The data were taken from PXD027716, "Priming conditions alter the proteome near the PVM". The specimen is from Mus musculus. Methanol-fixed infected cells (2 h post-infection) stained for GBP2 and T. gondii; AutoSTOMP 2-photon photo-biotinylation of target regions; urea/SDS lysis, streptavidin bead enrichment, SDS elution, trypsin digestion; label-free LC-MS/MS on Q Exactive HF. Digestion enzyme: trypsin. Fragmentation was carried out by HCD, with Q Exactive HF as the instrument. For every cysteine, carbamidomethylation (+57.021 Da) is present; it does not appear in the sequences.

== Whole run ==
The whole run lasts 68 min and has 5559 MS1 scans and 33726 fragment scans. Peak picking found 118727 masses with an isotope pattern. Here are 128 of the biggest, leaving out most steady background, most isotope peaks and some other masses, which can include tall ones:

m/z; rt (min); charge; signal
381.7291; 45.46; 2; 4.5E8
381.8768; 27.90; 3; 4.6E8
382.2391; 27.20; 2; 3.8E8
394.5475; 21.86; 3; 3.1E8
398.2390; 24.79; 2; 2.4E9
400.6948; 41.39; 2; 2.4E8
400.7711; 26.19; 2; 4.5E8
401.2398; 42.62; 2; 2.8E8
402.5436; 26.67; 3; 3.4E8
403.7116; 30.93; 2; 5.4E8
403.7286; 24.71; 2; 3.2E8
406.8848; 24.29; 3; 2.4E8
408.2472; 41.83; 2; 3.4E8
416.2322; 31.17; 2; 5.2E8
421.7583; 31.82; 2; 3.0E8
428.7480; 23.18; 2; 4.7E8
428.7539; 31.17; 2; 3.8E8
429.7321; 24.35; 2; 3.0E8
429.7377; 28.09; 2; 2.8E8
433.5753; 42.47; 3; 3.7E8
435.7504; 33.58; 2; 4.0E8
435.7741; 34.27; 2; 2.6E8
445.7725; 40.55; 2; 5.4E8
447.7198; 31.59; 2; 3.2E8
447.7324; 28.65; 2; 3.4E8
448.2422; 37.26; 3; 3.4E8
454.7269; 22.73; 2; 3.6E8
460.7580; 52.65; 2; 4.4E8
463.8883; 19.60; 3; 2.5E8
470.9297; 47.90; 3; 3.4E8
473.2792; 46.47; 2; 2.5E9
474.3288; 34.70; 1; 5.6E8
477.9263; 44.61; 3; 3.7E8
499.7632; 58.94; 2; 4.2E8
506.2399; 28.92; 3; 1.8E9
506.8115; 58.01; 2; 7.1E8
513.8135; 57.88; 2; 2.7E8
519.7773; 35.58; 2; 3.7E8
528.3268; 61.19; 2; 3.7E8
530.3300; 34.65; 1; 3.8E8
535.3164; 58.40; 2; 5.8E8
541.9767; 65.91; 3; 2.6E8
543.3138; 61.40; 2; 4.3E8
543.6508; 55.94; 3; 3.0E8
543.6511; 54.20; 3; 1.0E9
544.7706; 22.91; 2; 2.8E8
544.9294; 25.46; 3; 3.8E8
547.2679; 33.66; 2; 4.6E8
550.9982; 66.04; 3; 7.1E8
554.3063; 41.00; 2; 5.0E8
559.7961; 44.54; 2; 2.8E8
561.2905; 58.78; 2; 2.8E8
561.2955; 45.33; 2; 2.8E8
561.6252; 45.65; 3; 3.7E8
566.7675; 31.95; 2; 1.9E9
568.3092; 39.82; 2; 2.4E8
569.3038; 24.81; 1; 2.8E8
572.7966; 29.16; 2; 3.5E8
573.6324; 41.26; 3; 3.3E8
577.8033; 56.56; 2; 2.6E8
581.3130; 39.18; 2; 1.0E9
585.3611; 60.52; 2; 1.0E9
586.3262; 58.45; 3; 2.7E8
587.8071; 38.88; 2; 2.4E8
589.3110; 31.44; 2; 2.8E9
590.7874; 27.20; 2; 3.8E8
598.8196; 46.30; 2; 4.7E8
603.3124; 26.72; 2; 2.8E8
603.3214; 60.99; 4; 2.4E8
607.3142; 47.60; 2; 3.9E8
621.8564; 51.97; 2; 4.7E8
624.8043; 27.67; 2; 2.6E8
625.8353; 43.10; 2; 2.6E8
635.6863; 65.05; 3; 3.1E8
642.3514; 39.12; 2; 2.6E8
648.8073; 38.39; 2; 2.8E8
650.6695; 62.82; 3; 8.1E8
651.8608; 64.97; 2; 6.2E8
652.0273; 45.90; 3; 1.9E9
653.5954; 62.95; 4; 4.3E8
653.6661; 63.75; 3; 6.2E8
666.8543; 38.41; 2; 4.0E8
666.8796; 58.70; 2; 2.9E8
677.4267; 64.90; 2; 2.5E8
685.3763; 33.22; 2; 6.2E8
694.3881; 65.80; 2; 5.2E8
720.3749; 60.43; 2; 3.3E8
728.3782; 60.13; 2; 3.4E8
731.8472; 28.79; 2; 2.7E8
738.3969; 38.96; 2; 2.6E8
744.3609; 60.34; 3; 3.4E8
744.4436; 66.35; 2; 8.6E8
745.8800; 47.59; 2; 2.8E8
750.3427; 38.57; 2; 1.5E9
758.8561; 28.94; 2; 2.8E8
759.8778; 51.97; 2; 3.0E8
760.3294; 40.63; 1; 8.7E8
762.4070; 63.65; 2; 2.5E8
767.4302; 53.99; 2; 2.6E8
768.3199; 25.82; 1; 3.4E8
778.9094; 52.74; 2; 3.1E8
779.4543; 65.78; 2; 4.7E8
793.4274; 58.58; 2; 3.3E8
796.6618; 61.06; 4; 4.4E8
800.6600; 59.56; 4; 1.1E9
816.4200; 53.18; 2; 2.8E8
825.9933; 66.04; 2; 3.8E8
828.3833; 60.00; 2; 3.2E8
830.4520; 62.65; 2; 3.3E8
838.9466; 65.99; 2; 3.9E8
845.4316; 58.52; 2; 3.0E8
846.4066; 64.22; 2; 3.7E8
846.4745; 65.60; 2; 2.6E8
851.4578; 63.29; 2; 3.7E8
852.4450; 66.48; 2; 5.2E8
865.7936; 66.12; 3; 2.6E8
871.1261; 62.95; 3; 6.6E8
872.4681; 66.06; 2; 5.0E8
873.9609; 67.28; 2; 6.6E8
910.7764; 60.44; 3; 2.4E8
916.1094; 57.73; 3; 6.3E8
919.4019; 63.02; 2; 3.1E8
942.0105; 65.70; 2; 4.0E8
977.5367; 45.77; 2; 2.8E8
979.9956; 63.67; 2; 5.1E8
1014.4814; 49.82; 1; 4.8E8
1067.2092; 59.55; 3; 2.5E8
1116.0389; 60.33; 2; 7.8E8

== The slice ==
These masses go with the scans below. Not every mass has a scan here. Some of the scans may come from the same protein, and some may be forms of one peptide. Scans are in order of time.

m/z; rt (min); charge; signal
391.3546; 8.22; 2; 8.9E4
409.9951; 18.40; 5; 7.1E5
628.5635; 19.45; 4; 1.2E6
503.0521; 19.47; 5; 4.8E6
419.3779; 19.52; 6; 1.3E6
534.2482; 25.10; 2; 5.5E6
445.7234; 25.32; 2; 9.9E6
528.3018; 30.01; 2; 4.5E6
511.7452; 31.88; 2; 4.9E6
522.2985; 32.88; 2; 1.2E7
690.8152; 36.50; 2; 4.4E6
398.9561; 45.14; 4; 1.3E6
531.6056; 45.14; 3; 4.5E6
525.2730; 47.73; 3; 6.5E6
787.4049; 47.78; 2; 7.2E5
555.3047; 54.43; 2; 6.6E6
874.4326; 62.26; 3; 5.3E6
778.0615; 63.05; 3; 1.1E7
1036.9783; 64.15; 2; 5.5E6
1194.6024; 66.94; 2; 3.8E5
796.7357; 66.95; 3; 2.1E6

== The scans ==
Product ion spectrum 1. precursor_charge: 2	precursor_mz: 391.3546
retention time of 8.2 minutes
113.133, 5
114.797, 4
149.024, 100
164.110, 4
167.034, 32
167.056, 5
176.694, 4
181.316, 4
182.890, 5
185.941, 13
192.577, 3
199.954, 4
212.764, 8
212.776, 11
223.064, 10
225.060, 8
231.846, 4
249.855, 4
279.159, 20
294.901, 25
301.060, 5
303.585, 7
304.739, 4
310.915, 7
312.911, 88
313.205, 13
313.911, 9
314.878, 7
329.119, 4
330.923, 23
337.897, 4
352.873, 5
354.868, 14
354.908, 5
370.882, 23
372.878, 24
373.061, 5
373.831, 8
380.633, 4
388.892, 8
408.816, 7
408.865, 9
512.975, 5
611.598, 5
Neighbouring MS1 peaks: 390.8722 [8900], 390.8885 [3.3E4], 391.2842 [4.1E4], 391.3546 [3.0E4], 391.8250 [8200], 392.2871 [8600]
Top hit: not identified

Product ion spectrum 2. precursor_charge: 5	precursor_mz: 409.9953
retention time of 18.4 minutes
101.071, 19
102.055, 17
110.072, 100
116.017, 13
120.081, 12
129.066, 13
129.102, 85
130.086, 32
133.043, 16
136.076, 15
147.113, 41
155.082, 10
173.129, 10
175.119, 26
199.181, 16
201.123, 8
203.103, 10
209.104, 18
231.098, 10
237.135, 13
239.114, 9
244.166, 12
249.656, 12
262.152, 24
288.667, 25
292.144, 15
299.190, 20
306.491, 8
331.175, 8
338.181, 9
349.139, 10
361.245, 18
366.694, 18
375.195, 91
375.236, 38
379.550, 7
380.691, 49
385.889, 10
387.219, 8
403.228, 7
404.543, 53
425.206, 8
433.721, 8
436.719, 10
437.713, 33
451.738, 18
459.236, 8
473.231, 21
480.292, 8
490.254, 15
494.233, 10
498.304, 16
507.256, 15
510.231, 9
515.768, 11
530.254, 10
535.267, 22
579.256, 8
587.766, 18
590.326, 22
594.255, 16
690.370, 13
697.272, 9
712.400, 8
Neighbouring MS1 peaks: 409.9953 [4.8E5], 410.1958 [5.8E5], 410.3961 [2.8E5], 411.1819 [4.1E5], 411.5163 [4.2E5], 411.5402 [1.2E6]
Top hit: HKEDLHNANDCDVHTLK
Confidence: 0.99
Protein: SRSF protein kinase 1 (Srpk1, O70551)
Ion assignments: 102.055 Imm-E, 110.072 Imm-H, 129.102 y1-H2O, 130.086 y1-NH3, 133.043 Imm-C(cam), 147.113 y1, 249.656 y4++, 292.144 b7+++, 299.190 y5++, 338.181 int. VHT, 361.245 y3, 380.691 b6++, 436.719 y7++, 437.713 b7++, 473.231 b8++, 480.292 y4-H2O, 494.233 y8++, 498.304 y4, 510.231 b4, 530.254 b9++, 579.256 b10-NH3++, 587.766 b10++, 712.400 y6

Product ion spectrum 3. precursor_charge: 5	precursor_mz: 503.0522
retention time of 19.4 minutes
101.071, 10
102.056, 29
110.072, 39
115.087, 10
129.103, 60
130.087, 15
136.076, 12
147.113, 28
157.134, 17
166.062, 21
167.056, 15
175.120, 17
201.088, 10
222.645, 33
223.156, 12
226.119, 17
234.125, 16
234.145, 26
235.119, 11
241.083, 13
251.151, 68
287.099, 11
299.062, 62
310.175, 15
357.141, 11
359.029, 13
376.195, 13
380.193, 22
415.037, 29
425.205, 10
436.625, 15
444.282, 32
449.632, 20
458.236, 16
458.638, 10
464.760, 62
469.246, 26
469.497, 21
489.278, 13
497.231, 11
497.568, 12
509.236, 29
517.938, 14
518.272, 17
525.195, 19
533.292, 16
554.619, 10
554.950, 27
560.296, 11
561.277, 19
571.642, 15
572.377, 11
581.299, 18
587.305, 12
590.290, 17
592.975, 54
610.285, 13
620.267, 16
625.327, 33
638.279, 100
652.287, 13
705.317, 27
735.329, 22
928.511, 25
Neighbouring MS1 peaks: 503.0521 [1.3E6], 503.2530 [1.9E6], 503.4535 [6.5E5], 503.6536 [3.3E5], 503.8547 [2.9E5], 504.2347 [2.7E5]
Top hit: LHEEEPPQNM[Oxidation]KPHPGSDKPLSK
Confidence: 0.99
Protein: Eukaryotic translation initiation factor 2A (Eif2a, Q8BJW6)
Ion assignments: 101.071 Imm-Q, 102.056 Imm-E, 110.072 Imm-H, 129.103 y1-H2O, 130.087 y1-NH3, 147.113 y1, 222.645 y4++, 223.156 a2, 226.119 int. PQ, 234.145 y2, 235.119 int. PH, 251.151 b2, 310.175 y9+++, 357.141 int. PGSD, 380.193 b3, 444.282 y4, 464.760 y9++, 509.236 b4, 517.938 y14+++, 518.272 y14+++ M+1, 525.195 int. HEEE, 533.292 y10++, 572.377 y5, 592.975 y16+++, 610.285 a5, 620.267 b5-H2O, 625.327 y17+++, 638.279 b5, 735.329 b6, 928.511 y9

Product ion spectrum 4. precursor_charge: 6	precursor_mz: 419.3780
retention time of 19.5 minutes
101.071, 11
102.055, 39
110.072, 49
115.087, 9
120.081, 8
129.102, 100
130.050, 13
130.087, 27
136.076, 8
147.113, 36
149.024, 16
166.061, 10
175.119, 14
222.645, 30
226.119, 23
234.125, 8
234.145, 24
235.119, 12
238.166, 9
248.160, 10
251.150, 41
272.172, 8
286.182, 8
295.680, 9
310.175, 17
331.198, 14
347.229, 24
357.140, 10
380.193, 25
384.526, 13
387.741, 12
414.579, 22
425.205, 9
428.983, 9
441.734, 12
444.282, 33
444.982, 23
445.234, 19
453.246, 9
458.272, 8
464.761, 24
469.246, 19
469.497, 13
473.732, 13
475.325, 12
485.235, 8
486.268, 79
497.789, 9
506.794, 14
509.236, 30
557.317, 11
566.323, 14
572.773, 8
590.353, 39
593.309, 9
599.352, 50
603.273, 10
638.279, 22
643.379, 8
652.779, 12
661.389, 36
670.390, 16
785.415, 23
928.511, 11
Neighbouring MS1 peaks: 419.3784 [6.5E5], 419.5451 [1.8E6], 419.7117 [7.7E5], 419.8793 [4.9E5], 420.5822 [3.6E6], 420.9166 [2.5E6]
The same neutral mass as scan 3, at another charge and at about the same time. Recurring here: that scan's b5, y1, y2, y4, y4++, y9, y9++ and y9+++.
Top hit: LHEEEPPQNM[Oxidation]KPHPGSDKPLSK
Confidence: 0.90
Protein: Eukaryotic translation initiation factor 2A (Eif2a, Q8BJW6)
Ion assignments: 101.071 Imm-Q, 102.055 Imm-E, 110.072 Imm-H, 129.102 y1-H2O, 130.087 y1-NH3, 147.113 y1, 222.645 y4++, 234.145 y2, 251.150 b2, 310.175 y9+++, 347.229 y3, 357.140 int. PGSD, 380.193 b3, 444.282 y4, 464.761 y9++, 485.235 int. PGSDK, 509.236 b4, 638.279 b5, 928.511 y9

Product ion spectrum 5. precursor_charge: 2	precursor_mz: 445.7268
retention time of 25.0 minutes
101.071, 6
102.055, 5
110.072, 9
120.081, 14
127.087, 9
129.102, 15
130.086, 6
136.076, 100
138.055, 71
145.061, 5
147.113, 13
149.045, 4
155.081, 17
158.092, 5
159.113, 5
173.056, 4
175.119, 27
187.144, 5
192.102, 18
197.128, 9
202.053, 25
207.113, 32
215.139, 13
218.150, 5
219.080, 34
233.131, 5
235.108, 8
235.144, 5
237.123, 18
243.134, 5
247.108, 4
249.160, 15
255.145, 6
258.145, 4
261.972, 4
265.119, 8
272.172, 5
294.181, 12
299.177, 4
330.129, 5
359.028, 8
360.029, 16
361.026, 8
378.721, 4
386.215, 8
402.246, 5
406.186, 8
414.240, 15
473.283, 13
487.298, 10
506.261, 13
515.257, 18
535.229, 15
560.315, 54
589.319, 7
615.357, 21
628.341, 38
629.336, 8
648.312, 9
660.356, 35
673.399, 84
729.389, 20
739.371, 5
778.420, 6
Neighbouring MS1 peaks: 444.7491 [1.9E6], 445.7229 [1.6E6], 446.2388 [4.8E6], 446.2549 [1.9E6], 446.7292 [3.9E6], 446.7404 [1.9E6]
Top hit: not identified

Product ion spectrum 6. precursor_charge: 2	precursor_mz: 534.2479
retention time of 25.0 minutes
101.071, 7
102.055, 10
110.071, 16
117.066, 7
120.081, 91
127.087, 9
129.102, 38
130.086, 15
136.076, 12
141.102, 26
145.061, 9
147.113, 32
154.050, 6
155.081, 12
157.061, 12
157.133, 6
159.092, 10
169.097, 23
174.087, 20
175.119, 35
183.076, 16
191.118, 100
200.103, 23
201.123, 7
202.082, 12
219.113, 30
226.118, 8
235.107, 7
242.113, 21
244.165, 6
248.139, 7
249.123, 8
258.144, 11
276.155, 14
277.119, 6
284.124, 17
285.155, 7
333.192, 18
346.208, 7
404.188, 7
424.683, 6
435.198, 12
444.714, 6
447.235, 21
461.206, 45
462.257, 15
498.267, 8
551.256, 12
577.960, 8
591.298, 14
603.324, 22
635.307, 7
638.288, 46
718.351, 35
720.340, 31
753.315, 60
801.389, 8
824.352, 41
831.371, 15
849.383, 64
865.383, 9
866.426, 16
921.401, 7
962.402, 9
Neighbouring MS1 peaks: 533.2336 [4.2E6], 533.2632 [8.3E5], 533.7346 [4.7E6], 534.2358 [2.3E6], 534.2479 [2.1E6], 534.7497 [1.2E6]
Top hit: AFEEESVEK
Confidence: 0.99
Protein: Chitinase-like protein 3 (Chil3, O35744)
Ion assignments: 102.055 Imm-E, 120.081 Imm-F, 129.102 y1-H2O, 130.086 y1-NH3, 147.113 y1, 191.118 a2, 219.113 b2, 258.144 y2-H2O, 276.155 y2, 462.257 y4, 591.298 y5, 720.340 y6, 831.371 y7-H2O, 849.383 y7
Another precursor seems to contribute: NSM[Oxidation]DGVNWK (2+, m/z 533.74): 202.082 b2, 333.192 y2, 447.235 y3, 603.324 y5, 718.351 y6, 865.383 y7

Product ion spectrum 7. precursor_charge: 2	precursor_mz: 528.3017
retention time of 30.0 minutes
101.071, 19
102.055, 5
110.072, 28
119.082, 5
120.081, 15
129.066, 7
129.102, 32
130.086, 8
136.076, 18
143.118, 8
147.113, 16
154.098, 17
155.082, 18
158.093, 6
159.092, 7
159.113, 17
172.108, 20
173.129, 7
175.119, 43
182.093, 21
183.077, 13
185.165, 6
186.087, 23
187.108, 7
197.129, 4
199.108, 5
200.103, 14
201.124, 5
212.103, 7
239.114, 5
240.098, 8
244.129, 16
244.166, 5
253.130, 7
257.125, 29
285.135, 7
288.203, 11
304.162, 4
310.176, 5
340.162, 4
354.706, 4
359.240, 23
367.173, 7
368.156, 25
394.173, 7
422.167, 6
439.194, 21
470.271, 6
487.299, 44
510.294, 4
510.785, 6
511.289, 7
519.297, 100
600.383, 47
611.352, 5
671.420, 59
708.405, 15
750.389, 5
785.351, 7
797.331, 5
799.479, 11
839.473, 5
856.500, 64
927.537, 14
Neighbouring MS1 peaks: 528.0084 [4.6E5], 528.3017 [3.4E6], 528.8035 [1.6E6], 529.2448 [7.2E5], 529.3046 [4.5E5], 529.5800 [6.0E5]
Top hit: QAGQALQALR
Confidence: 0.99
Protein: a variant or close relative of Interferon-induced very large GTPase 1 (Gvin1, Q80SU7)
Ion assignments: 101.071 a1, 129.066 int. AG, 158.093 y1-NH3, 172.108 a2, 175.119 y1, 182.093 b2-H2O, 183.077 b2-NH3, 186.087 int. GQ, 200.103 b2, 239.114 b3-H2O, 240.098 b3-NH3, 257.125 b3, 288.203 y2, 359.240 y3, 367.173 b4-H2O, 368.156 b4-NH3, 439.194 b5-NH3, 470.271 y4-NH3, 487.299 y4, 519.297 precursor-H2O++, 600.383 y5, 671.420 y6, 750.389 b8-H2O, 799.479 y7, 839.473 y8-NH3, 856.500 y8, 927.537 y9

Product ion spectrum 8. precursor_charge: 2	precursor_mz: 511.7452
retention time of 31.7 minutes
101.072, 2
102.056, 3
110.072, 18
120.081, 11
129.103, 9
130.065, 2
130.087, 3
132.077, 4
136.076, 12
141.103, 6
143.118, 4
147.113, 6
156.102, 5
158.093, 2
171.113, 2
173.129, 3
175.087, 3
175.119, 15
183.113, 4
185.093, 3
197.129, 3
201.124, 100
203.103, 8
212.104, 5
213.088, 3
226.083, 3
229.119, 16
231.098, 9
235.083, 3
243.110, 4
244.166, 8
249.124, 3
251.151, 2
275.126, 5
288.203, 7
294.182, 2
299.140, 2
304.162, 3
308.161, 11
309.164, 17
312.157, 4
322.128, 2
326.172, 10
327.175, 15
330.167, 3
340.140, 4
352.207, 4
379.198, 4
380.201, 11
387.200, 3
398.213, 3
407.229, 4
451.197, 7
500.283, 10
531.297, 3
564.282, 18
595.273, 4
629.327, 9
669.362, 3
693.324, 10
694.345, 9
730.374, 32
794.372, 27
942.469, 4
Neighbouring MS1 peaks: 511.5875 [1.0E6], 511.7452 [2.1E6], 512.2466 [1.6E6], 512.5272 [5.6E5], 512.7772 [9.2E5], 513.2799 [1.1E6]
Top hit: DITEIM[Oxidation]ER
Confidence: 0.99
Protein: Interferon-induced very large GTPase 1 (Gvin1, Q80SU7)
Ion assignments: 102.056 Imm-E, 158.093 y1-NH3, 175.119 y1, 201.124 a2, 229.119 b2, 304.162 y2, 312.157 b3-H2O, 330.167 b3, 387.200 y3-CH4SO, 451.197 y3, 500.283 y4-CH4SO, 564.282 y4, 629.327 y5-CH4SO, 693.324 y5, 730.374 y6-CH4SO, 794.372 y6

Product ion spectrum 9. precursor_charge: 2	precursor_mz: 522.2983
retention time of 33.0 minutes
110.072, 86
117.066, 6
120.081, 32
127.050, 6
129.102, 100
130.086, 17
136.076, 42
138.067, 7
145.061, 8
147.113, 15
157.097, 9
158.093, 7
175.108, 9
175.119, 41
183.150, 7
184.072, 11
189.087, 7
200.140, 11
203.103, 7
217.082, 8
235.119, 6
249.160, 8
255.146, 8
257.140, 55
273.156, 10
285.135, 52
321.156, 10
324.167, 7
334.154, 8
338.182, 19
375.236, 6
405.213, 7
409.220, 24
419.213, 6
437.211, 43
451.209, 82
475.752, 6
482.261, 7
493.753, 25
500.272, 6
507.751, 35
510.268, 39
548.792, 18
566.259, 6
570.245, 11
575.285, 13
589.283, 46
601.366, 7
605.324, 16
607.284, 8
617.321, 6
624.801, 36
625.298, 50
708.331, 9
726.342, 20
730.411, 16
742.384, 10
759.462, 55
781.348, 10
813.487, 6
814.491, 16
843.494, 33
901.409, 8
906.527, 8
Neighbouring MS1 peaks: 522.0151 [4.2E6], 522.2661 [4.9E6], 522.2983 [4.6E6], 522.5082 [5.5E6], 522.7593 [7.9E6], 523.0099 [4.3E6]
Top hit: HFPLTSTLK
Confidence: 0.90
Protein: Chitinase-like protein 3 (Chil3, O35744)
Ion assignments: 110.072 Imm-H, 120.081 Imm-F, 129.102 y1-H2O, 130.086 y1-NH3, 147.113 y1, 257.140 a2, 285.135 b2, 500.272 int. PLTST, 759.462 y7, 906.527 y8
Another precursor seems to contribute: RHEM[Oxidation]PPHIYAITDTAYR (4+, m/z 522.51): 175.119 y1, 338.182 y2, 409.220 y3, 510.268 y4, 570.245 b4, 625.298 y5, 726.342 y6, 901.409 b7

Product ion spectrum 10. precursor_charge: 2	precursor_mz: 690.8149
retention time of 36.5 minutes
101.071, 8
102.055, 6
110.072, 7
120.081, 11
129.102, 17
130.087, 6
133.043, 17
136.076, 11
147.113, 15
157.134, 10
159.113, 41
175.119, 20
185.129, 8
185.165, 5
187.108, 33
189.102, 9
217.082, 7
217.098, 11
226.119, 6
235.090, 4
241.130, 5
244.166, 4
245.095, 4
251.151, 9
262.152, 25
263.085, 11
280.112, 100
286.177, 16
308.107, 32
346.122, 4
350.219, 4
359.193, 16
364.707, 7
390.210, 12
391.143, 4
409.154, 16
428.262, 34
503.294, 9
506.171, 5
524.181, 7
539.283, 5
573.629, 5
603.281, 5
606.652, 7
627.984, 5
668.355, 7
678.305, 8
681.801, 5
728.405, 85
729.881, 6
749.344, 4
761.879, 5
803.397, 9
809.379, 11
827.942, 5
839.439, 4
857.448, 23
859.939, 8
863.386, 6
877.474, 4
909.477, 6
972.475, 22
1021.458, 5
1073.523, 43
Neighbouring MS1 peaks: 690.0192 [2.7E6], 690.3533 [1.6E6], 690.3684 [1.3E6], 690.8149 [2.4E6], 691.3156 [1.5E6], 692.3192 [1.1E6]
Top hit: CFTDEPQLQSR
Confidence: 0.99
Protein: Interferon-induced very large GTPase 1 (Gvin1, Q80SU7)
Ion assignments: 101.071 Imm-Q, 102.055 Imm-E, 120.081 Imm-F, 133.043 a1, 175.119 y1, 217.082 int. TD, 226.119 int. PQ, 262.152 y2, 280.112 a2, 308.107 b2, 346.122 int. TDE, 364.707 y6++, 390.210 y3, 391.143 b3-H2O, 409.154 b3, 503.294 y4, 506.171 b4-H2O, 524.181 b4, 728.405 y6, 839.439 y7-H2O, 857.448 y7, 972.475 y8, 1073.523 y9

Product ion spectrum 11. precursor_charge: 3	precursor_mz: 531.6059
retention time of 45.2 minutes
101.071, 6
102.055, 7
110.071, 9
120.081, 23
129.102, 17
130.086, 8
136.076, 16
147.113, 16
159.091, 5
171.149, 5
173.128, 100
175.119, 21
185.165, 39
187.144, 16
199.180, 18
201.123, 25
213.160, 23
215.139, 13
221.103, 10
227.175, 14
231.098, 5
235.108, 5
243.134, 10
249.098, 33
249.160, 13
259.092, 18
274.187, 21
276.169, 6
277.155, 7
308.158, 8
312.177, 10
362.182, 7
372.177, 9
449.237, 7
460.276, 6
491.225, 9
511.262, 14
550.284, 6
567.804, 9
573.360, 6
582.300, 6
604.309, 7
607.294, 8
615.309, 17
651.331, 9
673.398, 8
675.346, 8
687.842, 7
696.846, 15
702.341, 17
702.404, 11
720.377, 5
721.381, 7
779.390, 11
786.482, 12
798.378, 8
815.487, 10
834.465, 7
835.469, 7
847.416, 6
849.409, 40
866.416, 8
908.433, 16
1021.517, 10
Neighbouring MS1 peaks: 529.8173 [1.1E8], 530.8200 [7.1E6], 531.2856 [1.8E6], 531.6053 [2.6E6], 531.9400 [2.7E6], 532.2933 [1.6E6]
Top hit: SIEEILEQTTHHR
Confidence: 0.99
Protein: a variant or close relative of Interferon-induced very large GTPase 1 (Gvin1, Q80SU7)
Ion assignments: 101.071 Imm-Q, 102.055 Imm-E, 110.071 Imm-H, 173.128 a2, 175.119 y1, 201.123 b2, 312.177 y2, 372.177 int. IEE, 449.237 y3, 511.262 y8++, 550.284 y4, 567.804 y9++, 651.331 y5, 687.842 y11-H2O++, 696.846 y11++, 779.390 y6, 908.433 y7, 1021.517 y8

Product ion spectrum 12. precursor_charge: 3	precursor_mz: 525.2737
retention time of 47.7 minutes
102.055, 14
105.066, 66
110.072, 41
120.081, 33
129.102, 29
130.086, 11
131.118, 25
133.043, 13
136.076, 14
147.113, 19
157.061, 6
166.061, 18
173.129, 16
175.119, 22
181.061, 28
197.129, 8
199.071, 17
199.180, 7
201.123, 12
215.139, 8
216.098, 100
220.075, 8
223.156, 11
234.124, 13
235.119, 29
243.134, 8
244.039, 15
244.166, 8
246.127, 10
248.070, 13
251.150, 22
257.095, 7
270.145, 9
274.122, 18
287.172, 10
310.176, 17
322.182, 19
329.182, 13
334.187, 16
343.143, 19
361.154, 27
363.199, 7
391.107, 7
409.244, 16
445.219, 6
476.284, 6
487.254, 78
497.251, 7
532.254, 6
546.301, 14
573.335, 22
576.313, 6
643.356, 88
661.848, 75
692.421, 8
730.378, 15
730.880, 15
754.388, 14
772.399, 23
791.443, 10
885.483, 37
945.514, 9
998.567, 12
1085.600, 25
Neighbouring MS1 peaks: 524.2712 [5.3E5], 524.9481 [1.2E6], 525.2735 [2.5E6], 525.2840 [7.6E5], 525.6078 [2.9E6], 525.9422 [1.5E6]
Top hit: SQLCSLLEPHVYK
Confidence: 0.99
Protein: a variant or close relative of Interferon-induced very large GTPase 1 (Gvin1, Q80SU7)
Ion assignments: 102.055 Imm-E, 110.072 Imm-H, 129.102 y1-H2O, 130.086 y1-NH3, 133.043 Imm-C(cam), 136.076 Imm-Y, 147.113 y1, 199.071 b2-NH3, 216.098 b2, 310.176 y2, 322.182 y5++, 329.182 b3, 334.187 int. PHV, 343.143 int. LCS-H2O, 361.154 int. LCS, 409.244 y3, 497.251 int. PHVY, 546.301 y4, 643.356 y5, 754.388 y6-H2O, 772.399 y6, 885.483 y7, 998.567 y8, 1085.600 y9

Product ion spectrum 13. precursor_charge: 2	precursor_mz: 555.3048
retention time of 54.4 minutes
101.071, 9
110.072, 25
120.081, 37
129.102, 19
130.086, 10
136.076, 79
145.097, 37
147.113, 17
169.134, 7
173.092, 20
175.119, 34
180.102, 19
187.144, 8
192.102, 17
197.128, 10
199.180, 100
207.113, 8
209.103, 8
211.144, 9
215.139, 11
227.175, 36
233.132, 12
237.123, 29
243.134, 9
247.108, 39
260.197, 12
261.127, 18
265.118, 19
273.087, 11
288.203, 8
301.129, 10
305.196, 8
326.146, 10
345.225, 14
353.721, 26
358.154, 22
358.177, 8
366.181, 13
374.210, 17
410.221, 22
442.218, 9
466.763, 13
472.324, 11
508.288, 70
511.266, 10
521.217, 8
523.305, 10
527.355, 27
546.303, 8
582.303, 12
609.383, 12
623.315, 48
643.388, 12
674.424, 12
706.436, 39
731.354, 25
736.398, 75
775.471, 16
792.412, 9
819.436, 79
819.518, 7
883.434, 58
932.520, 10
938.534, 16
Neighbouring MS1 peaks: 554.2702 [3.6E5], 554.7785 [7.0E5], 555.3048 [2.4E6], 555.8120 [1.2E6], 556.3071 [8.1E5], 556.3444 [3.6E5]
Top hit: LLM[Oxidation]LDYGLR
Confidence: 0.99
Protein: a variant or close relative of Interferon-induced very large GTPase 1 (Gvin1, Q80SU7)
Ion assignments: 136.076 Imm-Y, 175.119 y1, 199.180 a2, 227.175 b2, 288.203 y2, 345.225 y3, 374.210 b3, 410.221 y7-CH4SO++, 442.218 y7++, 508.288 y4, 523.305 precursor-CH4SO++, 546.303 precursor-H2O++, 623.315 y5, 736.398 y6, 819.436 y7-CH4SO, 883.434 y7, 932.520 y8-CH4SO

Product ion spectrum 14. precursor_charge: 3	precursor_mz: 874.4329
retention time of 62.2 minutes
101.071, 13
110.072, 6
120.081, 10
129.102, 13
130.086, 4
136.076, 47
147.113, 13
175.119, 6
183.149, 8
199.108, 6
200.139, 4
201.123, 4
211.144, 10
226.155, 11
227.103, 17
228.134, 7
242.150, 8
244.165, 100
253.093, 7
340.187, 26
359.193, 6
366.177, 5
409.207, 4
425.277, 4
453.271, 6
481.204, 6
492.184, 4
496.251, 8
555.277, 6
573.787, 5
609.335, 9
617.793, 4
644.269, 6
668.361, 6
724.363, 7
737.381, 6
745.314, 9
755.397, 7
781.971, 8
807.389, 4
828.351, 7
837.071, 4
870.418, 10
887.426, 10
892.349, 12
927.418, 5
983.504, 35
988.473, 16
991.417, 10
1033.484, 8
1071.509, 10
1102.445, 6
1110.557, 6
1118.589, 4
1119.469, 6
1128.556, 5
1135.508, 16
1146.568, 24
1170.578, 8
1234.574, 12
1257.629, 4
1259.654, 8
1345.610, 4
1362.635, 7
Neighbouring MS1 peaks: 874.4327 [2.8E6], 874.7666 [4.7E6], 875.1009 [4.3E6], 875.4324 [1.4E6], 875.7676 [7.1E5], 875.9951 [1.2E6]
Top hit: IPELSQSLDYIQVM[Oxidation]TYDLHDPK
Confidence: 0.95
Protein: Chitinase-like protein 3 (Chil3, O35744) (or a close relative)
Ion assignments: 101.071 Imm-Q, 110.072 Imm-H, 129.102 y1-H2O, 130.086 y1-NH3, 136.076 Imm-Y, 147.113 y1, 183.149 a2, 199.108 int. PE-CO, 200.139 int. QV-CO, 201.123 int. LS, 211.144 b2, 226.155 y2-H2O, 227.103 int. PE, 228.134 int. QV, 242.150 int. IQ, 244.165 y2, 253.093 int. HD, 340.187 b3, 359.193 y3, 366.177 int. DLH, 425.277 a4, 453.271 b4, 481.204 int. DLHD, 496.251 y4, 555.277 int. PELSQ, 609.335 y5, 617.793 y10++, 668.361 b6, 724.363 y6, 737.381 b7-H2O, 755.397 b7, 887.426 y7, 983.504 b9, 988.473 y8, 1071.509 y9-CH4SO, 1128.556 b10-H2O, 1135.508 y9, 1146.568 b10, 1170.578 y10-CH4SO, 1234.574 y10, 1259.654 b11, 1345.610 y11-NH3, 1362.635 y11

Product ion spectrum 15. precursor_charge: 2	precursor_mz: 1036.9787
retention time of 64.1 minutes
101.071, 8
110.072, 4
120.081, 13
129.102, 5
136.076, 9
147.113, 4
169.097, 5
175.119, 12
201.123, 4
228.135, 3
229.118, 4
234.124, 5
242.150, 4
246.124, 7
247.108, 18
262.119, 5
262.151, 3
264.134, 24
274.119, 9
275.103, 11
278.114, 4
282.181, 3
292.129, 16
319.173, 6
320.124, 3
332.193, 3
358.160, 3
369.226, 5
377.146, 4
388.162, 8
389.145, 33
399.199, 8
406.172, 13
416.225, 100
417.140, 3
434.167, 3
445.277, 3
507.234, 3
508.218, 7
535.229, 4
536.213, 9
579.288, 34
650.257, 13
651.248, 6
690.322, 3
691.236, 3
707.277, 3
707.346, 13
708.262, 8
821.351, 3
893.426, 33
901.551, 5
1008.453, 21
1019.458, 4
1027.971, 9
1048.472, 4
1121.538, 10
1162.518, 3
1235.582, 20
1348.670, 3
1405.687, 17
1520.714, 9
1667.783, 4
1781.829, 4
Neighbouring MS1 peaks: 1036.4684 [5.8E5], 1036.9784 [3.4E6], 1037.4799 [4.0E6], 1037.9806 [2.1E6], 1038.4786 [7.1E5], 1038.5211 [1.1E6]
Top hit: QYNFDGLNLDWQYPGSR
Confidence: 0.99
Protein: Chitinase-like protein 3 (Chil3, O35744) (or a close relative)
Ion assignments: 101.071 a1, 120.081 Imm-F, 136.076 Imm-Y, 175.119 y1, 201.123 int. LD-CO, 228.135 int. LN, 229.118 int. LD, 234.124 int. NF-CO, 262.119 int. NF, 262.151 y2, 264.134 a2, 274.119 b2-H2O, 275.103 b2-NH3, 278.114 int. YN, 292.129 b2, 319.173 y3, 320.124 int. FDG, 377.146 int. NFD, 388.162 b3-H2O, 389.145 b3-NH3, 399.199 y4-NH3, 406.172 b3, 416.225 y4, 434.167 int. NFDG, 535.229 b4-H2O, 536.213 b4-NH3, 579.288 y5, 650.257 b5-H2O, 690.322 y6-NH3, 707.277 b6-H2O, 707.346 y6, 708.262 b6-NH3, 821.351 b7-NH3, 893.426 y7, 1008.453 y8, 1027.971 precursor-H2O++, 1048.472 b9-NH3, 1121.538 y9, 1162.518 b10-H2O, 1235.582 y10, 1348.670 y11, 1405.687 y12, 1520.714 y13, 1667.783 y14, 1781.829 y15

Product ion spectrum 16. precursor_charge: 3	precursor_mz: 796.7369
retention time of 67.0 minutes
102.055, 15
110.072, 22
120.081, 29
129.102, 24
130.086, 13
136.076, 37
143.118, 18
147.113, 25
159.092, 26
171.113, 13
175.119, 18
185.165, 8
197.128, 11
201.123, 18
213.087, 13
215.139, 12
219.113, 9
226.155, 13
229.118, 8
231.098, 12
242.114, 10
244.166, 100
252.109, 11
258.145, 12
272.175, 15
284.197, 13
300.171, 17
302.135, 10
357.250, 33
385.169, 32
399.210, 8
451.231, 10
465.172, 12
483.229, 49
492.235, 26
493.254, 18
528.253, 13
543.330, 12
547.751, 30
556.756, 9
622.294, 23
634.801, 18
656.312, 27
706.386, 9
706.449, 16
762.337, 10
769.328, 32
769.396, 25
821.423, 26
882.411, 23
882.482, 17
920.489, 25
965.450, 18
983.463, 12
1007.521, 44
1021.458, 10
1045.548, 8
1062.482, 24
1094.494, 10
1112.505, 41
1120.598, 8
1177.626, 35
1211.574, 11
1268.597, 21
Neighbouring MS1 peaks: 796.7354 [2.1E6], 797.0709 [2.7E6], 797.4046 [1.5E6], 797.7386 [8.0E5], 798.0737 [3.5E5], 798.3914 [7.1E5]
Top hit: HNLQEM[Oxidation]LTEVGLSVDYWLPK
Confidence: 0.99
Protein: Interferon-induced very large GTPase 1 (Gvin1, Q80SU7)
Ion assignments: 102.055 Imm-E, 110.072 Imm-H, 129.102 y1-H2O, 130.086 y1-NH3, 136.076 Imm-Y, 143.118 int. GL-CO, 147.113 y1, 159.092 Imm-W, 171.113 int. GL, 197.128 int. LT-H2O, 201.123 int. LS, 213.087 int. TE-H2O, 215.139 int. LT, 226.155 y2-H2O, 229.118 int. EV, 231.098 int. TE, 244.166 y2, 252.109 b2, 258.145 int. GLS, 272.175 int. WL-CO, 300.171 int. WL, 302.135 int. SVD, 357.250 y3, 385.169 b6++, 483.229 b8-H2O++, 492.235 b8++, 493.254 b4, 543.330 y4, 547.751 b9-H2O++, 556.756 b9++, 622.294 b5, 634.801 b11++, 706.386 y5, 769.328 b6, 821.423 y6, 882.411 b7, 920.489 y7, 965.450 b8-H2O, 983.463 b8, 1007.521 y8, 1094.494 b9-H2O, 1112.505 b9, 1120.598 y9, 1177.626 y10, 1211.574 b10, 1268.597 b11

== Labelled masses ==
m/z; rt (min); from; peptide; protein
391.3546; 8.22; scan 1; no label; -
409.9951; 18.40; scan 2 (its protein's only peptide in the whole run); HKEDLHNANDCDVHTLK; Srpk1 (rests on one peptide)
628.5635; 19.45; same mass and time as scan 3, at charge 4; LHEEEPPQNM[Oxidation]KPHPGSDKPLSK; Eif2a
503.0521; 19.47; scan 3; LHEEEPPQNM[Oxidation]KPHPGSDKPLSK; Eif2a
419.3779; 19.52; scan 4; LHEEEPPQNM[Oxidation]KPHPGSDKPLSK; Eif2a
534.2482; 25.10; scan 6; AFEEESVEK; Chil3
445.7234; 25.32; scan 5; no label; -
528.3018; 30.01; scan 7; QAGQALQALR; a variant or close relative of Gvin1
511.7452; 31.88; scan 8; DITEIM[Oxidation]ER; Gvin1
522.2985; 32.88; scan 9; HFPLTSTLK; Chil3
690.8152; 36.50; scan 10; CFTDEPQLQSR; Gvin1
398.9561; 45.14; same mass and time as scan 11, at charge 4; SIEEILEQTTHHR; a variant or close relative of Gvin1
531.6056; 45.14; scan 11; SIEEILEQTTHHR; a variant or close relative of Gvin1
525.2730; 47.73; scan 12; SQLCSLLEPHVYK; a variant or close relative of Gvin1
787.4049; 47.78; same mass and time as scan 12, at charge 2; SQLCSLLEPHVYK; a variant or close relative of Gvin1
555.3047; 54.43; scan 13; LLM[Oxidation]LDYGLR; a variant or close relative of Gvin1
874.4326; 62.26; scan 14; IPELSQSLDYIQVM[Oxidation]TYDLHDPK; Chil3 (or a close relative)
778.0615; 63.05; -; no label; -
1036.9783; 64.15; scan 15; QYNFDGLNLDWQYPGSR; Chil3 (or a close relative)
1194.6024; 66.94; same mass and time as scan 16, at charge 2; HNLQEM[Oxidation]LTEVGLSVDYWLPK; Gvin1
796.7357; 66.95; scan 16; HNLQEM[Oxidation]LTEVGLSVDYWLPK; Gvin1

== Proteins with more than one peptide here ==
- Scans 6, 9, 14 and 15: 4 peptides of Chitinase-like protein 3 (Chil3, O35744). These scans cover residues 129-145, 165-173, 197-218 and 376-384 of its 398 residues. 2 of the peptides could also come from a close relative.
- Scans 7, 8, 10, 11, 12, 13 and 16: 7 peptides of Interferon-induced very large GTPase 1 (Gvin1, Q80SU7) or of its close relatives.